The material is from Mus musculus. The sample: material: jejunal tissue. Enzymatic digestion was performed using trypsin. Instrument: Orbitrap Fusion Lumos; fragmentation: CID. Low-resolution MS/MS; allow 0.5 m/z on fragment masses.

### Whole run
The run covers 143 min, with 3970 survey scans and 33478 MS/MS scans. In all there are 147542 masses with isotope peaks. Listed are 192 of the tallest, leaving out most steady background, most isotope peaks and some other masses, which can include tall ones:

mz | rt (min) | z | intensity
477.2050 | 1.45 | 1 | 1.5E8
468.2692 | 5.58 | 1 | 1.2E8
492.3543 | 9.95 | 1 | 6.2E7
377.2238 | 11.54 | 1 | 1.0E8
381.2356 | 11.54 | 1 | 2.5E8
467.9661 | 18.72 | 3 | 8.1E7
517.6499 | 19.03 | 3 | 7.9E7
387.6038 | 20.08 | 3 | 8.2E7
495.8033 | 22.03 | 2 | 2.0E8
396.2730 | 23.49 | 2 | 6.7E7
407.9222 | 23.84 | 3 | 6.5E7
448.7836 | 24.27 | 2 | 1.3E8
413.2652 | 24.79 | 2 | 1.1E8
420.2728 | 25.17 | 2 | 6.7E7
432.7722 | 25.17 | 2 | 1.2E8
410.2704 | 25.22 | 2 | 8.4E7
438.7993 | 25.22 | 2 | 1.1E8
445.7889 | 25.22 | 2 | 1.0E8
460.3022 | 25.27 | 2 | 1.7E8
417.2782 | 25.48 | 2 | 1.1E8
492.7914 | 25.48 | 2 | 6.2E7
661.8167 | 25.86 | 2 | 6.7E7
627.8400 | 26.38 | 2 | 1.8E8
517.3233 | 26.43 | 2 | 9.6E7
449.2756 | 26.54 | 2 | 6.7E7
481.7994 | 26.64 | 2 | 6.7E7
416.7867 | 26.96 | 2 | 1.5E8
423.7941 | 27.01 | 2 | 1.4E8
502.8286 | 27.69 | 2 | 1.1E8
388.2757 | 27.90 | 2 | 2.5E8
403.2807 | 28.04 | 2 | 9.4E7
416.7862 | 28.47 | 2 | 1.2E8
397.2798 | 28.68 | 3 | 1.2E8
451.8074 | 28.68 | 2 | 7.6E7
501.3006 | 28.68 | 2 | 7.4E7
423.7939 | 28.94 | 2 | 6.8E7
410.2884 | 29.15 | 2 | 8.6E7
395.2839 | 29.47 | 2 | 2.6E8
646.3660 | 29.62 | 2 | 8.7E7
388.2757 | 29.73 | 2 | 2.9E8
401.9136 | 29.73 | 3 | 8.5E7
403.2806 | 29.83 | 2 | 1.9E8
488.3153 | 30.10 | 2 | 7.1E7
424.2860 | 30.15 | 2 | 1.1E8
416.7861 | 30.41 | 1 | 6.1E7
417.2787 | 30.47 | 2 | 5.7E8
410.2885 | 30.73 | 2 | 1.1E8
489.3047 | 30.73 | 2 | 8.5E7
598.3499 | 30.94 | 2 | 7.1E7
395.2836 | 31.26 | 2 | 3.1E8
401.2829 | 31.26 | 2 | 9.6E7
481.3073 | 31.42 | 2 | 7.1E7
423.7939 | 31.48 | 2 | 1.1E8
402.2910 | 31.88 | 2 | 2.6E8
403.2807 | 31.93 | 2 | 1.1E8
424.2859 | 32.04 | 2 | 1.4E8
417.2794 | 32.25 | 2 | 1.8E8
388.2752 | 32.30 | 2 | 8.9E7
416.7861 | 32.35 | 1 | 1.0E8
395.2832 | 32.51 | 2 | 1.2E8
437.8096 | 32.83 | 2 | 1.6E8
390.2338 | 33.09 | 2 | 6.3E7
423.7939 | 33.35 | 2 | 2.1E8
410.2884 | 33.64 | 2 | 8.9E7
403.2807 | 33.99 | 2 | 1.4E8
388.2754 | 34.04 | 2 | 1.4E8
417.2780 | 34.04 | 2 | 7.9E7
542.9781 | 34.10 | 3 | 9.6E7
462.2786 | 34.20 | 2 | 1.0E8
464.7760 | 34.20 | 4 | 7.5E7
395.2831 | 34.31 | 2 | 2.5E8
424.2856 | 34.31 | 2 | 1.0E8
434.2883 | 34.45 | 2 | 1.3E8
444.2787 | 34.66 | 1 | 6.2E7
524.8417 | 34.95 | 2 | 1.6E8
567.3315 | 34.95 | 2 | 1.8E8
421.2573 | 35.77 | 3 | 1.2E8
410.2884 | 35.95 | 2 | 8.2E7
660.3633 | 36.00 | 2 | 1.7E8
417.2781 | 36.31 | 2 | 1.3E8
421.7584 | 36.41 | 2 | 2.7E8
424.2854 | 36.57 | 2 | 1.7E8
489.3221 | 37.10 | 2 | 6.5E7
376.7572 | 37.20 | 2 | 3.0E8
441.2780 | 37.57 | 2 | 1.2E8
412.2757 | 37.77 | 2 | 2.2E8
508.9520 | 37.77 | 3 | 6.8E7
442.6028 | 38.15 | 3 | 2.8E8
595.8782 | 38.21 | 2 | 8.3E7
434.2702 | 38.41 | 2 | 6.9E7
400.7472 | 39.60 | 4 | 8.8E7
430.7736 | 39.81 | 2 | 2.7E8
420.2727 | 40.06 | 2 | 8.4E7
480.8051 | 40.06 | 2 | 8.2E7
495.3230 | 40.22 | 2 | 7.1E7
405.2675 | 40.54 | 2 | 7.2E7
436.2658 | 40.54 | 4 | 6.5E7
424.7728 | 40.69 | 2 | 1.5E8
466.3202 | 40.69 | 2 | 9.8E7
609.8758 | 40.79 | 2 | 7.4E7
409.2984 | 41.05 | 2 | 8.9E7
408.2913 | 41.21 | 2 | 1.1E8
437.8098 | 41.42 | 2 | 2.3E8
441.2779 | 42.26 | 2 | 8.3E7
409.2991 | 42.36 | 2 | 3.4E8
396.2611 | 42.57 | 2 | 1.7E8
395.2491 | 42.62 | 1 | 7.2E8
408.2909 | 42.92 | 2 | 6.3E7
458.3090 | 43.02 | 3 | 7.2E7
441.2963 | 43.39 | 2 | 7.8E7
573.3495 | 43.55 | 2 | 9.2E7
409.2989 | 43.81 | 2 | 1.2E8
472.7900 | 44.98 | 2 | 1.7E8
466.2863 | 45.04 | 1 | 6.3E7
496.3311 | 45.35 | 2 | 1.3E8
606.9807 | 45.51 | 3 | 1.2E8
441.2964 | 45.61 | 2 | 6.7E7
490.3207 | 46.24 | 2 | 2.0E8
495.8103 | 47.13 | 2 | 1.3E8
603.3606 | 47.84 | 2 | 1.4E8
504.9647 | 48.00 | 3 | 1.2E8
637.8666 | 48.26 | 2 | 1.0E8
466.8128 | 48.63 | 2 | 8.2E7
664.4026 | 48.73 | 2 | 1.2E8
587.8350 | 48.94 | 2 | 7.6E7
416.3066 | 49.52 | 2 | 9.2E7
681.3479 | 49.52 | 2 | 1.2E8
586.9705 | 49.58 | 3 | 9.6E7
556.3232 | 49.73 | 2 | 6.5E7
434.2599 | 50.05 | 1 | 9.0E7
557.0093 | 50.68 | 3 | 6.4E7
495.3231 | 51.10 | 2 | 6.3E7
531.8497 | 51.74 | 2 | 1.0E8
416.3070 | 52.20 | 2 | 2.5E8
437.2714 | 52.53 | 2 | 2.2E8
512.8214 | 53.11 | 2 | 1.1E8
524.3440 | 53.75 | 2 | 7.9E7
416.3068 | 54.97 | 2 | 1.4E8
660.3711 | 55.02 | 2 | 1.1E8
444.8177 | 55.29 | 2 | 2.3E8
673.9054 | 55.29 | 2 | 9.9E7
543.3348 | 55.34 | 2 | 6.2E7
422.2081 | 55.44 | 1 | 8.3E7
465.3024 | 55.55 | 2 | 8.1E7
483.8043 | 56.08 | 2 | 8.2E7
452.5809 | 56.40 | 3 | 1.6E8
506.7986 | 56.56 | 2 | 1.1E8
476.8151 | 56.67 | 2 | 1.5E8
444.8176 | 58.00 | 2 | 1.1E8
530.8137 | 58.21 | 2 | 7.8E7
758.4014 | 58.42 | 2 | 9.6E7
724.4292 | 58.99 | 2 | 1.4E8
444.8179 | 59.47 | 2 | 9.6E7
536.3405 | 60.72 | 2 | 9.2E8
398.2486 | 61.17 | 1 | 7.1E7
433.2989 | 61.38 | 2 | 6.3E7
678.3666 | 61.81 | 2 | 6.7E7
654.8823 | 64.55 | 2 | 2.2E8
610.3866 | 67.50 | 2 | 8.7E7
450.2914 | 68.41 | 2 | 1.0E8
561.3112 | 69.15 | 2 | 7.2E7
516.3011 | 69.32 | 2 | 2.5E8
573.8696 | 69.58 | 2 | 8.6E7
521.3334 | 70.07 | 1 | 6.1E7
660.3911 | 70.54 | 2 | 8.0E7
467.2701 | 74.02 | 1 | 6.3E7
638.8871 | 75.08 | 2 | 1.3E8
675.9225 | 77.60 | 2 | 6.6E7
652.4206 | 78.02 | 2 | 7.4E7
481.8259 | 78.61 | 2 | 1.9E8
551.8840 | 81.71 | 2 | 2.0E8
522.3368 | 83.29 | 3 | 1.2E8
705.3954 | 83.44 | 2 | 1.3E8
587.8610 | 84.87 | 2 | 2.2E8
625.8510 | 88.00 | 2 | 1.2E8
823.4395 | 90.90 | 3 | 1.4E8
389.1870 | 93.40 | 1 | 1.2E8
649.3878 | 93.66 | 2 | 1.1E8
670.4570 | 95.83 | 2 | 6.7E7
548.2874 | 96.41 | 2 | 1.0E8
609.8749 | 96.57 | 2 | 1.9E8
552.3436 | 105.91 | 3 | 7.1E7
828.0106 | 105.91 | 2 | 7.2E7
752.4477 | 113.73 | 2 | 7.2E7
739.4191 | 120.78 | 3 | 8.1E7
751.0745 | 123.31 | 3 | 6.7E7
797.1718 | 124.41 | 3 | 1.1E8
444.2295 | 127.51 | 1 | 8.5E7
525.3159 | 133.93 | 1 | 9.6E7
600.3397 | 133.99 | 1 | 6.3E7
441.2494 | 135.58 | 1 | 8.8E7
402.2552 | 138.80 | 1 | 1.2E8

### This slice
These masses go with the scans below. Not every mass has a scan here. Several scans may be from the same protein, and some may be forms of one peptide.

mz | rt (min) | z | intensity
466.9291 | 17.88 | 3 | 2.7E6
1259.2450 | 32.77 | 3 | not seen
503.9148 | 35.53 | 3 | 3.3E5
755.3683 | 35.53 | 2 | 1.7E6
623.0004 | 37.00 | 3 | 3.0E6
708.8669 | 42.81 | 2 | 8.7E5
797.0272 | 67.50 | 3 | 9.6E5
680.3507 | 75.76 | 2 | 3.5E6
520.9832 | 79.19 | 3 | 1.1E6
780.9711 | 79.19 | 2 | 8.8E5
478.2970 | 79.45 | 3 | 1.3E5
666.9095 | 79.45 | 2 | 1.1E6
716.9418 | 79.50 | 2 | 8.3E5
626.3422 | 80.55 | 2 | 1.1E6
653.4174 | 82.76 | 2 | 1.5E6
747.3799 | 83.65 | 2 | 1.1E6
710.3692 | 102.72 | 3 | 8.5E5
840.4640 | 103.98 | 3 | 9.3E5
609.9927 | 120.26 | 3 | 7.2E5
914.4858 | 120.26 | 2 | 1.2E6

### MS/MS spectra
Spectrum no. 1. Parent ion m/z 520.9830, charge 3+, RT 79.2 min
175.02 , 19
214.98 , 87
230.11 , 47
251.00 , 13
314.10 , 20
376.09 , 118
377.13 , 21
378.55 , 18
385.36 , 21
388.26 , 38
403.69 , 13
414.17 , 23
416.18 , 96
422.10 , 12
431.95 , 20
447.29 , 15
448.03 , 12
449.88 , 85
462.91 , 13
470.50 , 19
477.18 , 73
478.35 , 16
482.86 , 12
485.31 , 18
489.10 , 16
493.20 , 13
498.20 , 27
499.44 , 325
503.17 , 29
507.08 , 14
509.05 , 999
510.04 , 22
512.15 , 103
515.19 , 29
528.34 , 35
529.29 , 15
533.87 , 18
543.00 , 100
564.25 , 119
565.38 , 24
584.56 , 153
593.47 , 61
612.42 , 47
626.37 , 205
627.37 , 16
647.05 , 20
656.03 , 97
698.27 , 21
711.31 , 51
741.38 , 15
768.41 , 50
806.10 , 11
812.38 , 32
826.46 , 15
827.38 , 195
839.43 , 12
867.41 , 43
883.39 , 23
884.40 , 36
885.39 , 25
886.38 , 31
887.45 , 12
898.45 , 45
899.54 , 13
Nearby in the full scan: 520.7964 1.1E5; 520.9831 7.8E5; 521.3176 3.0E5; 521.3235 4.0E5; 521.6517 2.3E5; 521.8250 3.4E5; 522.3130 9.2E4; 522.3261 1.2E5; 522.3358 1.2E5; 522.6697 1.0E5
Fragment annotation: 376.09 y1 | 377.13 y1 13C | 385.36 b5++ | 449.88 b6++ | 477.18 y2 | 478.35 y2 13C | 499.44 b7++ | 543.00 b8++ | 564.25 y3 | 565.38 y3 13C | 584.56 b9-H2O++ | 698.27 b4 | 898.45 b6 | 899.54 b6 13C
Call: [TMT6plex]-QNLIAEVSTK[TMT6plex], 90%
From: Carbamoyl-phosphate synthase [ammonia], mitochondrial (Cps1, Q8C196)

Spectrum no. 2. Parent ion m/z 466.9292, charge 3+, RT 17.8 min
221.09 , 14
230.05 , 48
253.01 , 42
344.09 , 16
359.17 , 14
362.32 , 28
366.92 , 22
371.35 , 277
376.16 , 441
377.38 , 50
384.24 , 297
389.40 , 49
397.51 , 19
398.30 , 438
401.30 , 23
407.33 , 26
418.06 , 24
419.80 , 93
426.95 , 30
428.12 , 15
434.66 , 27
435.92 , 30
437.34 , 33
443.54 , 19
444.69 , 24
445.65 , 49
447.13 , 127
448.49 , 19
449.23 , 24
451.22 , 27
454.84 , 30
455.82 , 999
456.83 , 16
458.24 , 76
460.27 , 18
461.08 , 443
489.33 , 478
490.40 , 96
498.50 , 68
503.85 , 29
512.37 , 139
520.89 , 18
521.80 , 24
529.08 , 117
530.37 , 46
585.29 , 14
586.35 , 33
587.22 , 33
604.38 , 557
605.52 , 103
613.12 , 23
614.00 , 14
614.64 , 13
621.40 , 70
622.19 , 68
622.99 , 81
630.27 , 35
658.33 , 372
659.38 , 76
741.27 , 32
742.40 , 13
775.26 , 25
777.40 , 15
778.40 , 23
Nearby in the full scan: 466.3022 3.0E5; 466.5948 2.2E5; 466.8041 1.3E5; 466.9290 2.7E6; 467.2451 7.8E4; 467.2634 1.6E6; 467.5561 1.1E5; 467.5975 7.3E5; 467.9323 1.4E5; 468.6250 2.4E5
Fragment annotation: 371.35 y4++ | 376.16 y1 | 384.24 b2-NH3 | 398.30 b5++ | 401.30 b2 | 447.13 b6-NH3++ or b6-H2O++ | 455.82 b6++ | 461.08 precursor-H2O+++ | 489.33 y2 | 490.40 y2 13C | 512.37 b7++ | 586.35 y3-H2O | 604.38 y3 | 605.52 y3 13C | 658.33 b4 | 659.38 b4 13C
Call: [TMT6plex]-NGQEHDIK[TMT6plex], 99%
From: Carbamoyl-phosphate synthase [ammonia], mitochondrial (Cps1, Q8C196)

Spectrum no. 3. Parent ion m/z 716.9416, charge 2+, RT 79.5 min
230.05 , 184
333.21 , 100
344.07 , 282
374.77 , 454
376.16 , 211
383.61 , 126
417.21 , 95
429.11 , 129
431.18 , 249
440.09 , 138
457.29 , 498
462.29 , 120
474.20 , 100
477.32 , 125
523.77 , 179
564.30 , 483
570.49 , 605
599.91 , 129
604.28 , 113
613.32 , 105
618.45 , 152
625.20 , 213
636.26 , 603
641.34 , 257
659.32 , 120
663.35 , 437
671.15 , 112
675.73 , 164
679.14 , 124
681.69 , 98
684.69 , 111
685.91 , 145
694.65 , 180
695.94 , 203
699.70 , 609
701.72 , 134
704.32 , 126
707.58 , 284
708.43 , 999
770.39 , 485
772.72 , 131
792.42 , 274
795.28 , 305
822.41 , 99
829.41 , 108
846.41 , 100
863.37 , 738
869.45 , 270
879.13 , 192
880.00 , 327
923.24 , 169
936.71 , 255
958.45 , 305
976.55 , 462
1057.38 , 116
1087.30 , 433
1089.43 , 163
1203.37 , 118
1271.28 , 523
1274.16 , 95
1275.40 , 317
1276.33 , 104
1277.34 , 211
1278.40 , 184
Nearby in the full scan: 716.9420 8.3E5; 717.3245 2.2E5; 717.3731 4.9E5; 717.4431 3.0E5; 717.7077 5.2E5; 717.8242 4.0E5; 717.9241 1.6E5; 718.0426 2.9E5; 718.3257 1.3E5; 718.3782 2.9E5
Against scan 1, the neutral mass is about 128.06 Da lighter. Recurring here: scan 1's y1, y2 and y3. Moved by the same mass: that scan's b4 to 570.49 (b3 here), b6 to 770.39 (b5 here).
Fragment annotation: 344.07 b1 | 376.16 y1 | 457.29 b2 | 477.32 y2 | 564.30 y3 | 570.49 b3 | 613.32 a4 | 641.34 b4 | 663.35 y4 | 770.39 b5 | 792.42 y5 | 846.41 y6-NH3 | 863.37 y6 | 869.45 b6 | 976.55 y7
Call: [TMT6plex]-NLIAEVSTK[TMT6plex], 99%
From: Carbamoyl-phosphate synthase [ammonia], mitochondrial (Cps1, Q8C196)

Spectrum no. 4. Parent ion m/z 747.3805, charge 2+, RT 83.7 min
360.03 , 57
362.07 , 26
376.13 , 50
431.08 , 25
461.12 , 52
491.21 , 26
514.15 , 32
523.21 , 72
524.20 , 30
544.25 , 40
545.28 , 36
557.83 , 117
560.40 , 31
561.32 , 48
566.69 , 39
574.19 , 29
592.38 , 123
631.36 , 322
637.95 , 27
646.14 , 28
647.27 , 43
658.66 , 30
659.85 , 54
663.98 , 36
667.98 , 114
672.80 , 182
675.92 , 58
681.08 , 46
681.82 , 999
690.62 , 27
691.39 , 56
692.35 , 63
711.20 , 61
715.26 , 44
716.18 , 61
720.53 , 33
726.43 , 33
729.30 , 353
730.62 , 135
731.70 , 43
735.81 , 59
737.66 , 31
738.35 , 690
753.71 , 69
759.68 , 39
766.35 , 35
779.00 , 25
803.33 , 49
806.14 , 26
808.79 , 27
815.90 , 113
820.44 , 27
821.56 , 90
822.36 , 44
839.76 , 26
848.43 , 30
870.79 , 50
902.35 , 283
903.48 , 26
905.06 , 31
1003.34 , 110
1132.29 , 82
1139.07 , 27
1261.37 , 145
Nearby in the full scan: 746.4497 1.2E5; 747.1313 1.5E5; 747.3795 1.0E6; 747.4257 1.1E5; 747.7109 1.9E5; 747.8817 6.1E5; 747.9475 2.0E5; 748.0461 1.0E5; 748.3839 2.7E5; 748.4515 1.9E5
Fragment annotation: 362.07 y3 | 491.21 y4 | 514.15 b3 | 574.19 y5-H2O | 592.38 y5 | 716.18 b5 | 738.35 precursor-H2O++ | 803.33 b6 | 902.35 b7 | 903.48 b7 13C | 1003.34 b8 | 1132.29 b9 | 1261.37 b10
Call: [TMT6plex]-GLNSDSVTEETL, 99%
From: Carbamoyl-phosphate synthase [ammonia], mitochondrial (Cps1, Q8C196)

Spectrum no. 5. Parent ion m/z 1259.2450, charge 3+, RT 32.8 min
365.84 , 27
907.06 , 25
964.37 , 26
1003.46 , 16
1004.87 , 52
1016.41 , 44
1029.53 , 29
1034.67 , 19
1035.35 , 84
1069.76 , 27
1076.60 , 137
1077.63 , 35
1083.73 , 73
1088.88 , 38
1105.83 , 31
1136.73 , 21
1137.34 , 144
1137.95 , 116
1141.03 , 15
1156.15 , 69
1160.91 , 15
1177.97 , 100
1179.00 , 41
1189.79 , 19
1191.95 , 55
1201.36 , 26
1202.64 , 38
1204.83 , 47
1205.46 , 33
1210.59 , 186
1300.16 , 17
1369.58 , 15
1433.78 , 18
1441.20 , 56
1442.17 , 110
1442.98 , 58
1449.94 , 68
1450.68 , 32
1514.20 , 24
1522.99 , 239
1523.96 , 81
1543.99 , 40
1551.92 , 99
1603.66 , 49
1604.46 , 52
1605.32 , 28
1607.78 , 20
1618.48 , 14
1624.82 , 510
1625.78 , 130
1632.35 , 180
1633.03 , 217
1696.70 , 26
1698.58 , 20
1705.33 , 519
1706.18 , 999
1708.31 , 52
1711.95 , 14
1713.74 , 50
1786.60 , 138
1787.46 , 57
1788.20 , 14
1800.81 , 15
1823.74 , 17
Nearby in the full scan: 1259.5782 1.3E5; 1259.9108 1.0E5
Fragment annotation: nothing assigned
Call: unknown

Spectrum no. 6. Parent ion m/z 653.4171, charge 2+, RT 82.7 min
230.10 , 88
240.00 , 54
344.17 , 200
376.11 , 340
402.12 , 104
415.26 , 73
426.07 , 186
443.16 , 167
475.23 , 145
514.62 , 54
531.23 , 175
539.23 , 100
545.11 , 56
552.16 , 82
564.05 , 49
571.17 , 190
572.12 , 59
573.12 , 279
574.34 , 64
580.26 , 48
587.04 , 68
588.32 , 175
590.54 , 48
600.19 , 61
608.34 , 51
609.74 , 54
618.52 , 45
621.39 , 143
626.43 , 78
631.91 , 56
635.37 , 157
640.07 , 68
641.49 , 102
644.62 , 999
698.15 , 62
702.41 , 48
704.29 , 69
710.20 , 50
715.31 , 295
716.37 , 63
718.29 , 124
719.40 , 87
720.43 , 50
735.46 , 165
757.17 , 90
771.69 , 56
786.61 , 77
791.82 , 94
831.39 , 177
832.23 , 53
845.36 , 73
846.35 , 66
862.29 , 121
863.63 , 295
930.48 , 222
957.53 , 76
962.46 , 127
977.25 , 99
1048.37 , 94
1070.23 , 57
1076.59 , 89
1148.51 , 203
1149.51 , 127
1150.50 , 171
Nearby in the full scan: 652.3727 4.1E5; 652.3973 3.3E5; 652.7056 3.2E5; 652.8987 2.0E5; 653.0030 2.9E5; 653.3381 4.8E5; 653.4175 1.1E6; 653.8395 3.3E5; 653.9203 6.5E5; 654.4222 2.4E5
Fragment annotation: 344.17 b1 | 376.11 y1 | 415.26 a2 | 426.07 b2-NH3 | 443.16 b2 | 475.23 y2 | 571.17 b3 | 572.12 b3 13C | 588.32 y3 | 644.62 precursor-H2O++ | 718.29 b4 | 735.46 y4 | 831.39 b5 | 832.23 b5 13C | 930.48 b6 | 962.46 y6
Call: [TMT6plex]-NVQFLVK[TMT6plex], 99%
From: Carbamoyl-phosphate synthase [ammonia], mitochondrial (Cps1, Q8C196)

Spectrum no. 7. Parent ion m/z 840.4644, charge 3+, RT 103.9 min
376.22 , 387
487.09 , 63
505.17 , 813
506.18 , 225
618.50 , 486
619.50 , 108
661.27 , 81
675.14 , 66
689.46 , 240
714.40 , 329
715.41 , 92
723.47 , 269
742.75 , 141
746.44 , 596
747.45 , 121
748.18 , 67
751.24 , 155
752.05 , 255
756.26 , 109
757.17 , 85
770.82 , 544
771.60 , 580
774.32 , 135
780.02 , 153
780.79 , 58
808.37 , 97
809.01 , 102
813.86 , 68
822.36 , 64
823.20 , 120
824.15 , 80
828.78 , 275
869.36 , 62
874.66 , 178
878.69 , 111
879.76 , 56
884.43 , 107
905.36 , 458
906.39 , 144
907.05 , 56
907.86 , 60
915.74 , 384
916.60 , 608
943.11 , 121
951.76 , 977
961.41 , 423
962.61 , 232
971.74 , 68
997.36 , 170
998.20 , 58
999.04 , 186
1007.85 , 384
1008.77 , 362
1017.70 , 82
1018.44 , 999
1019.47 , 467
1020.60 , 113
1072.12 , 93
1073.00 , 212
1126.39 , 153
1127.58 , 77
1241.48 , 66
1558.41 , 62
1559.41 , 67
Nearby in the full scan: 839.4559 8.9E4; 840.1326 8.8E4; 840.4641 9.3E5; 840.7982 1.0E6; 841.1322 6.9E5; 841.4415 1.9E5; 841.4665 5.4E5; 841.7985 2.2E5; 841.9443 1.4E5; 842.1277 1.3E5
Fragment annotation: 376.22 y1 | 505.17 y2 | 506.18 y2 13C | 618.50 y3 | 619.50 y3 13C | 661.27 b5 | 689.46 y4 | 714.40 b12-H2O++ | 723.47 b12++ | 746.44 y5 | 747.45 y5 13C | 751.24 y12++ | 756.26 b6-H2O | 770.82 b13-H2O++ | 774.32 b6 | 780.02 b13++ | 808.37 y13++ | 823.20 b14++ | 874.66 y6 | 878.69 b15-H2O++ | 905.36 b7 | 906.39 b7 13C | 907.05 b16-H2O++ | 915.74 b16++ | 951.76 b17++ | 961.41 y7 | 971.74 y16-H2O++ | 999.04 b18-H2O++ | 1007.85 b18++ | 1018.44 b8 | 1019.47 b8 13C | 1073.00 b19++
Call: [TMT6plex]-SGDATLMLPTQTISQGAIEK[TMT6plex], 99%
From: Carbamoyl-phosphate synthase [ammonia], mitochondrial (Cps1, Q8C196)

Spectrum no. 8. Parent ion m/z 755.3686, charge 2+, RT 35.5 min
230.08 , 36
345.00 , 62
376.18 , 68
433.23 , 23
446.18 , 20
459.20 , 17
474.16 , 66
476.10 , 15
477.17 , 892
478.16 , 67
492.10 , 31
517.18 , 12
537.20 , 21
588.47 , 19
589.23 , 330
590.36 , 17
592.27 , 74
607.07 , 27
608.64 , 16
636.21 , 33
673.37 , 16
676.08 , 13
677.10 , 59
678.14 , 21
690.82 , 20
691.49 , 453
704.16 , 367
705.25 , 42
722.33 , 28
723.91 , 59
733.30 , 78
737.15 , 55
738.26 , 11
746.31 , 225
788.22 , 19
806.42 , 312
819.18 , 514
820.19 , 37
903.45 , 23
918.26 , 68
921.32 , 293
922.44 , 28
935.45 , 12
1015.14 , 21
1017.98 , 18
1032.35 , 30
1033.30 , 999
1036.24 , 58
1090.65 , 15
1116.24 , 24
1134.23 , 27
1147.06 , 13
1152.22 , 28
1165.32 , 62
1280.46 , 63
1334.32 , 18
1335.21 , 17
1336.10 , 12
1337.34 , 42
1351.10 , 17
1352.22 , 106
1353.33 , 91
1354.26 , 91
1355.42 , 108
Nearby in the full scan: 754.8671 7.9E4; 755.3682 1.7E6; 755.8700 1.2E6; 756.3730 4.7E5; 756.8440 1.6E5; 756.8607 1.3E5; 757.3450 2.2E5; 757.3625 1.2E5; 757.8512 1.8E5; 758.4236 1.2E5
Fragment annotation: 345.00 b1 | 376.18 y1 | 446.18 a2 | 474.16 b2 | 477.17 y2 | 478.16 y2 13C | 589.23 b3 | 590.36 b3 13C | 592.27 y3 | 691.49 y4 | 704.16 b4 | 705.25 b4 13C | 746.31 precursor-H2O++ | 806.42 y5 | 819.18 b5 | 820.19 b5 13C | 903.45 y6-H2O | 918.26 b6 | 921.32 y6 | 922.44 y6 13C | 1033.30 b7 | 1036.24 y7 | 1116.24 b8-H2O | 1134.23 b8 | 1165.32 y8
Call: [TMT6plex]-DEDDDVDTK[TMT6plex], 99%
From: Prothymosin alpha (Ptma, P26350)

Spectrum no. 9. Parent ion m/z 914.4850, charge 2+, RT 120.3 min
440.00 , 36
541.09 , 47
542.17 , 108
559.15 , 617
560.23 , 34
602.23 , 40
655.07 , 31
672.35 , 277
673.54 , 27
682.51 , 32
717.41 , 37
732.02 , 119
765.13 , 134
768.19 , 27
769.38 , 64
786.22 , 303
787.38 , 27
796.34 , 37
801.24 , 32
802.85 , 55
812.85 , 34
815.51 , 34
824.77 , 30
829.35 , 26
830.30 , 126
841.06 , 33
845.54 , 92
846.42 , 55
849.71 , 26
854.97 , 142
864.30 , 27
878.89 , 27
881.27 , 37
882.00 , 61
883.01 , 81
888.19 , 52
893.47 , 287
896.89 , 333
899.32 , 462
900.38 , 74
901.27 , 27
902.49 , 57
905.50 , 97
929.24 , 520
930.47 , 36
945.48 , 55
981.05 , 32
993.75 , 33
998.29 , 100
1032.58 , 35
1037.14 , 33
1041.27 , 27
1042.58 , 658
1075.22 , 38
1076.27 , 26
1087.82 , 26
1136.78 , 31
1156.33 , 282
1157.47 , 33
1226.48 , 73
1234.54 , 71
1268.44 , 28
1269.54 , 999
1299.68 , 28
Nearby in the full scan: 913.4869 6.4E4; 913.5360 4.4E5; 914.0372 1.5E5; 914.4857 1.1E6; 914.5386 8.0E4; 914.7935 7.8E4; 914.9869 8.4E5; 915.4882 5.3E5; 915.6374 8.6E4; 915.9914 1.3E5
Fragment annotation: 541.09 y5-H2O | 542.17 y5-NH3 | 559.15 y5 | 560.23 y5 13C | 602.23 b4 | 655.07 y6-NH3 | 672.35 y6 | 673.54 y6 13C | 768.19 y7-H2O | 786.22 y7 | 787.38 y7 13C | 830.30 b6 | 881.27 y8-H2O | 899.32 y8 | 900.38 y8 13C | 905.50 precursor-H2O++ | 929.24 b7 | 998.29 y9 | 1042.58 b8 | 1226.48 y11 | 1269.54 b10
Call: [TMT6plex]-DGSIDLVINLPNNNT, 99%
From: Carbamoyl-phosphate synthase [ammonia], mitochondrial (Cps1, Q8C196)

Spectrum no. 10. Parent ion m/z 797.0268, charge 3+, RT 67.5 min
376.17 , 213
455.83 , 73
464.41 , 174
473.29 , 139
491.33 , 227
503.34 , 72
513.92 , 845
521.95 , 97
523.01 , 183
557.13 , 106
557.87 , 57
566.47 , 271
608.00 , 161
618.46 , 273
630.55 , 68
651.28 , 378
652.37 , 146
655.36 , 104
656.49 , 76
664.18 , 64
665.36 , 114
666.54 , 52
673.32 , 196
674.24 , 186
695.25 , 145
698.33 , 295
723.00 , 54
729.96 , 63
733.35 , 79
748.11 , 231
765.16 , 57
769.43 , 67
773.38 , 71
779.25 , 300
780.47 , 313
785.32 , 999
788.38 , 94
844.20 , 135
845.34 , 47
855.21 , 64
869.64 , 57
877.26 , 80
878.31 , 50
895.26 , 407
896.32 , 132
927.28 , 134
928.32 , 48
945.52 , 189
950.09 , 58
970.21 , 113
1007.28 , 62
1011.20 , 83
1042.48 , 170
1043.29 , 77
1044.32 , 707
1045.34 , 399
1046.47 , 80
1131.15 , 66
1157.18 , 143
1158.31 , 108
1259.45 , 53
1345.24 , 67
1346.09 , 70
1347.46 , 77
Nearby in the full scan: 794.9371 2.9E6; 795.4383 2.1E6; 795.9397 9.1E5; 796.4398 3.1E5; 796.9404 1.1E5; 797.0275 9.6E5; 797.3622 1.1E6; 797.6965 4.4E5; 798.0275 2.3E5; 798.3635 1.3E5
Fragment annotation: 376.17 y1 | 473.29 y2-H2O or b6++ | 491.33 y2 | 521.95 y6++ | 566.47 b8++ | 608.00 b9-H2O++ | 618.46 b3 | 651.28 y3 | 652.37 y3 13C | 665.36 b10-H2O++ | 673.32 y9++ | 698.33 b4-NH3 | 723.00 y10++ | 748.11 b11++ | 773.38 y11++ | 780.47 y4 | 844.20 b5 | 845.34 b5 13C | 895.26 y5 | 896.32 y5 13C | 927.28 b6-H2O | 945.52 b6 | 950.09 b14++ | 1042.48 y6 | 1043.29 y6 13C | 1044.32 b7 | 1045.34 b7 13C | 1347.46 b10
Call: [TMT6plex]-NC[Carbamidomethyl]NPETVSTDFDEC[Carbamidomethyl]DK[TMT6plex], 99%
From: Carbamoyl-phosphate synthase [ammonia], mitochondrial (Cps1, Q8C196)

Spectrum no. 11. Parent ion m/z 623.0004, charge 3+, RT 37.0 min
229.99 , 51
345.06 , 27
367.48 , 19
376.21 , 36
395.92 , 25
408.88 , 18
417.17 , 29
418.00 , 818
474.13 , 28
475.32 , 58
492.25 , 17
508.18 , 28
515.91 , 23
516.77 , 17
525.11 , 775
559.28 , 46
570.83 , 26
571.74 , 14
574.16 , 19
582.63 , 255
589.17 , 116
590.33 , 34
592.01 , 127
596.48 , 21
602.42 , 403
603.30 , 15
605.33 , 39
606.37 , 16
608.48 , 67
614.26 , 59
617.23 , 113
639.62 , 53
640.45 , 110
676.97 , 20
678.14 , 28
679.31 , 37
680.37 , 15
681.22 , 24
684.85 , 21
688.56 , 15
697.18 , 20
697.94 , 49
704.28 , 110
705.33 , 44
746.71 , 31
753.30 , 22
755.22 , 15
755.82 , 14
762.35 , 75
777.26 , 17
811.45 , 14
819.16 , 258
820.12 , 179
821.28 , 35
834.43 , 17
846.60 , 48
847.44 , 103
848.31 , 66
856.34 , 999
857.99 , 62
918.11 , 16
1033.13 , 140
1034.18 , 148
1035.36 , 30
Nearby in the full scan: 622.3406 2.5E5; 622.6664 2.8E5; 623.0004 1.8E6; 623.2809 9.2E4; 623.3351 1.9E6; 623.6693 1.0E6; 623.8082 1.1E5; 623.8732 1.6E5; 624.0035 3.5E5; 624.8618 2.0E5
Relative to scan 8, this peptide measures about 357.26 Da heavier. Shared peaks include that scan's b1, b2, b3, b4, b5, b7 and y1.
Fragment annotation: 345.06 b1 | 376.21 y1 | 418.00 y3++ | 474.13 b2 | 475.32 y4++ | 525.11 y5++ | 582.63 y6++ | 589.17 b3 | 590.33 b3 13C | 617.23 precursor-H2O+++ | 697.18 y8++ | 704.28 b4 | 705.33 b4 13C | 819.16 b5 | 1033.13 b7
Call: [TMT6plex]-DEDDDVDTK[TMT6plex]K[TMT6plex], 99%
From: Prothymosin alpha (Ptma, P26350)

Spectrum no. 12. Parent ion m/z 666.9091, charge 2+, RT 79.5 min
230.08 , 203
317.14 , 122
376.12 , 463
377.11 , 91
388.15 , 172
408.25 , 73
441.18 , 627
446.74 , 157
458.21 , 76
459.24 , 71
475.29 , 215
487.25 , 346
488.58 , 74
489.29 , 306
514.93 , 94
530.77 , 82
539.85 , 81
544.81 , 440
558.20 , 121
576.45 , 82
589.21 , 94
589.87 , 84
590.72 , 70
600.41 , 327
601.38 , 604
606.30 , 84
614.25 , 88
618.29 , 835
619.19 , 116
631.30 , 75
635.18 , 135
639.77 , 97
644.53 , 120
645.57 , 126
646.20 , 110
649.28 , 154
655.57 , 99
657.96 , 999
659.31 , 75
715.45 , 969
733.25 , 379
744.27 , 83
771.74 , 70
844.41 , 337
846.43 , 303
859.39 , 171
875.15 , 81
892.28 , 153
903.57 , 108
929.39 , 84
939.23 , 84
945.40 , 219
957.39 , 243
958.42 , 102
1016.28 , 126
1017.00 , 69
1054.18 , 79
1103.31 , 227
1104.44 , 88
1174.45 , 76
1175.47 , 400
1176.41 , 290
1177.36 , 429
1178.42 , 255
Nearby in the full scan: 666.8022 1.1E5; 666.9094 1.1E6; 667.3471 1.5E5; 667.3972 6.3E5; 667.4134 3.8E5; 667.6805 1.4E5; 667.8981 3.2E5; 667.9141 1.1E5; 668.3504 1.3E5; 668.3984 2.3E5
Fragment annotation: 317.14 b1 | 376.12 y1 | 377.11 y1 13C | 388.15 b2 | 487.25 b3 | 489.29 y2 | 600.41 b4 | 618.29 y3 | 619.19 y3 13C | 657.96 precursor-H2O++ | 715.45 b5 | 733.25 y4 | 844.41 b6 | 846.43 y5 | 945.40 y6 | 957.39 b7 | 958.42 b7 13C
Call: [TMT6plex]-SAVLDELK[TMT6plex], 99%
From: Carbamoyl-phosphate synthase [ammonia], mitochondrial (Cps1, Q8C196)

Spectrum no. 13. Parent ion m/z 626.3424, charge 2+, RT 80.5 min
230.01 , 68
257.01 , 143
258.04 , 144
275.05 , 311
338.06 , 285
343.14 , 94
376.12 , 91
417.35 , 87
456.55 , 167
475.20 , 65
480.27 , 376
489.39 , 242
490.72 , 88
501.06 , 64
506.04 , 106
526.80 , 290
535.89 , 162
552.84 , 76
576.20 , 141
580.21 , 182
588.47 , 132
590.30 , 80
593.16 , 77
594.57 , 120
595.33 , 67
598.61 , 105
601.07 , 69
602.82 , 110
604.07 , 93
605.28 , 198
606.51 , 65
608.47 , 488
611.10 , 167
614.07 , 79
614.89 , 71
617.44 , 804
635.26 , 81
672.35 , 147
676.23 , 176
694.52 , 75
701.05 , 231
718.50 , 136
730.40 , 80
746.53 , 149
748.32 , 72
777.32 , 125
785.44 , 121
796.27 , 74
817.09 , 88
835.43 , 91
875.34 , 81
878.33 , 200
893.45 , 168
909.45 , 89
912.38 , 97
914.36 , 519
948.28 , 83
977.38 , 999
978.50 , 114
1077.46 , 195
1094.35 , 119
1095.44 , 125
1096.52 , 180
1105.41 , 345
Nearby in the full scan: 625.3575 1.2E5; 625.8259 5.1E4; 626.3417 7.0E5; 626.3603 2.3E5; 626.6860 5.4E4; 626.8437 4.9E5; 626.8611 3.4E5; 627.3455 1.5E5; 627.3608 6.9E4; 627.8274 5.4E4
Fragment annotation: 417.35 y3 | 635.26 b3 | 730.40 b4-H2O | 746.53 y6 | 748.32 b4 | 835.43 b5 | 875.34 y7 | 1077.46 b7
Call: [TMT6plex]-FEELSLER, 90%
From: Carbamoyl-phosphate synthase [ammonia], mitochondrial (Cps1, Q8C196)

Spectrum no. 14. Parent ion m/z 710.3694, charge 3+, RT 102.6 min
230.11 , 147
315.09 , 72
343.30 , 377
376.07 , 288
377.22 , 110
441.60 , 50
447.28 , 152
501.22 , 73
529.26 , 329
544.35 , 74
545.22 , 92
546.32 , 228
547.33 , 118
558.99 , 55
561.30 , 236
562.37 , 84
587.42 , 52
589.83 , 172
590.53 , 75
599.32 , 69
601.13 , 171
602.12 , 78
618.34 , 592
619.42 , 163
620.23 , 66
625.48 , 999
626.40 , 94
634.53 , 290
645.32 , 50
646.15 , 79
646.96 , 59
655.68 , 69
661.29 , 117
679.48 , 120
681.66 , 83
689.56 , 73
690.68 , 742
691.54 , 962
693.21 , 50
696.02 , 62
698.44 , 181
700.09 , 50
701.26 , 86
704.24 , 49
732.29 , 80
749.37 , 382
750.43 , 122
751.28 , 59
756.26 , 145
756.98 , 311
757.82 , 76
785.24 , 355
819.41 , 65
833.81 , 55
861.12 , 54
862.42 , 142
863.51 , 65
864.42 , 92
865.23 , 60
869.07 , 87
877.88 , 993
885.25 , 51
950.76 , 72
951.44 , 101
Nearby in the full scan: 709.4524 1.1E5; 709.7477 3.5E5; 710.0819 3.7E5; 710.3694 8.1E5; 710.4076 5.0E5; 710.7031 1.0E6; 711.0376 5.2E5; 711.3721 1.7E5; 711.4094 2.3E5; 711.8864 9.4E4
Fragment annotation: 447.28 y2 | 544.35 y3-NH3 | 546.32 y9++ or b9-H2O++ | 561.30 y3 | 562.37 y3 13C | 589.83 y10++ or b10-H2O++ | 618.34 y4 | 619.42 y4 13C | 625.48 b11-H2O++ | 634.53 b11++ | 690.68 b12++ | 732.29 y5-NH3 | 749.37 y5 | 750.43 y5 13C | 756.26 b13++ | 785.24 b14++ | 862.42 y6 | 863.51 y6 13C | 864.42 b6 | 865.23 b6 13C | 877.88 b16++ | 951.44 b7
Call: [TMT6plex]-DSFGDLSSASAIMGNAK[TMT6plex], 99%
From: Beta-globin (Hbb-bs, A8DUK4)

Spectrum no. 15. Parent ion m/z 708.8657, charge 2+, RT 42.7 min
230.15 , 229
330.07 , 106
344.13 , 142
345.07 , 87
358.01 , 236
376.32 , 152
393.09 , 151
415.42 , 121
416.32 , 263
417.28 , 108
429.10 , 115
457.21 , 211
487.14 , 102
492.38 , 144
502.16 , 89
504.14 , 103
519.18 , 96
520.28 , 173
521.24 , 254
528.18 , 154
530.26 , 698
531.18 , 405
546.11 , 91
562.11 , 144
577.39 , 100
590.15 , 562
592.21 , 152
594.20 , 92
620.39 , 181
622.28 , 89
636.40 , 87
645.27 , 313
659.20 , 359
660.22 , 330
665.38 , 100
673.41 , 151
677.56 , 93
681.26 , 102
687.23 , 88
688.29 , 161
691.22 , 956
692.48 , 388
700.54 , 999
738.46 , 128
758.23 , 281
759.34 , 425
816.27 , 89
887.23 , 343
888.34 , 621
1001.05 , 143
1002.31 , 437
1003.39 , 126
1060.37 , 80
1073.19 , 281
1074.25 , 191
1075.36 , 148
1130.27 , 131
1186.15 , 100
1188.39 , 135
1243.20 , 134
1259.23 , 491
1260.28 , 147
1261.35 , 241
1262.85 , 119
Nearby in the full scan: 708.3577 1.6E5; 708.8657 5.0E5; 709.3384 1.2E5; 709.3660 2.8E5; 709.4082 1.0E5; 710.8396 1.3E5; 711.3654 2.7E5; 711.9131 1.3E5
Fragment annotation: 330.07 y7++ | 344.13 b1 | 345.07 y3 | 502.16 a3 | 528.18 y5-NH3 or y11-H2O++ | 530.26 b3 | 659.20 y7 or b4 | 700.54 precursor-NH3++ | 758.23 b5 or y8 | 887.23 y9 | 1002.31 y10 | 1003.39 y10 13C
Call: [TMT6plex]-NADEVGGEALGR, 98%
From: Beta-globin (Hbb-bs, A8DUK4)

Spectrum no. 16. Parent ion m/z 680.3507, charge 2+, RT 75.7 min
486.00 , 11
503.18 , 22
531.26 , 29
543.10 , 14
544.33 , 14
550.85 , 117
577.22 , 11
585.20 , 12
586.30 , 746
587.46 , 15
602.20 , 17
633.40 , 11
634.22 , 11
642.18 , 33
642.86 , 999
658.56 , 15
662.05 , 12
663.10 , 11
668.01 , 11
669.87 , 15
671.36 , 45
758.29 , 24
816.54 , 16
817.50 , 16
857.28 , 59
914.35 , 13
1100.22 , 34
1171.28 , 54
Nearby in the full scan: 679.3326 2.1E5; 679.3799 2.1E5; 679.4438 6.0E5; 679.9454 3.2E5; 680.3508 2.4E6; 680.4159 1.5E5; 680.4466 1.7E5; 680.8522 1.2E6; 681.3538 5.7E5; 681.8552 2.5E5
Fragment annotation: 503.18 y6 | 550.85 b9++ | 671.36 precursor-H2O++ | 758.29 b5 | 857.28 b6 | 914.35 b7
Call: [TMT6plex]-VNADEVGGEALG, 90%
From: Beta-globin (Hbb-bs, A8DUK4)

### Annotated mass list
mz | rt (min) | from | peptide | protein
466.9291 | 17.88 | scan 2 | [TMT6plex]-NGQEHDIK[TMT6plex] | Cps1
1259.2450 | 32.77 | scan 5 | no label | -
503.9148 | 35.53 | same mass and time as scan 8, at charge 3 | [TMT6plex]-DEDDDVDTK[TMT6plex] | Ptma
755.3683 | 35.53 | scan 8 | [TMT6plex]-DEDDDVDTK[TMT6plex] | Ptma
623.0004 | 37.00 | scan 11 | [TMT6plex]-DEDDDVDTK[TMT6plex]K[TMT6plex] | Ptma
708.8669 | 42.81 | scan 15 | [TMT6plex]-NADEVGGEALGR | Hbb-bs
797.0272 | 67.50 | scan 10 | [TMT6plex]-NC[Carbamidomethyl]NPETVSTDFDEC[Carbamidomethyl]DK[TMT6plex] | Cps1
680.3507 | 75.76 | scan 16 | [TMT6plex]-VNADEVGGEALG | Hbb-bs
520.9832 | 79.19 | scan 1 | [TMT6plex]-QNLIAEVSTK[TMT6plex] | Cps1
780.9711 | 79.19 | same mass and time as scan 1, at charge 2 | [TMT6plex]-QNLIAEVSTK[TMT6plex] | Cps1
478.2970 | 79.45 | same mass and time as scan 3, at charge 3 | [TMT6plex]-NLIAEVSTK[TMT6plex] | Cps1
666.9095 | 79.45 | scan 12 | [TMT6plex]-SAVLDELK[TMT6plex] | Cps1
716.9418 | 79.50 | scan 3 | [TMT6plex]-NLIAEVSTK[TMT6plex] | Cps1
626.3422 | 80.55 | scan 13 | [TMT6plex]-FEELSLER | Cps1
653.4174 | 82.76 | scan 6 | [TMT6plex]-NVQFLVK[TMT6plex] | Cps1
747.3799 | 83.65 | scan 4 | [TMT6plex]-GLNSDSVTEETL | Cps1
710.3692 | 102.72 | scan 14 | [TMT6plex]-DSFGDLSSASAIMGNAK[TMT6plex] | Hbb-bs
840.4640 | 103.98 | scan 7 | [TMT6plex]-SGDATLMLPTQTISQGAIEK[TMT6plex] | Cps1
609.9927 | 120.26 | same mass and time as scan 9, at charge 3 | [TMT6plex]-DGSIDLVINLPNNNT | Cps1
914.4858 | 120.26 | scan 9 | [TMT6plex]-DGSIDLVINLPNNNT | Cps1

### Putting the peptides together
- Scans 1, 2, 3, 4, 6, 7, 9, 10, 12 and 13: 10 peptides of Carbamoyl-phosphate synthase [ammonia], mitochondrial (Cps1, Q8C196). These scans cover residues 198-207, 893-904, 963-970, 1014-1029, 1032-1039, 1093-1100, 1203-1222, 1241-1247 and 1429-1443 of its 1500 residues.
- Scans 8 and 11: 2 peptides of Prothymosin alpha (Ptma, P26350). These scans cover residues 95-104 of its 111 residues.
- Scans 14, 15 and 16: 3 peptides of Beta-globin (Hbb-bs, A8DUK4). These scans cover residues 19-31 and 44-60 of its 147 residues.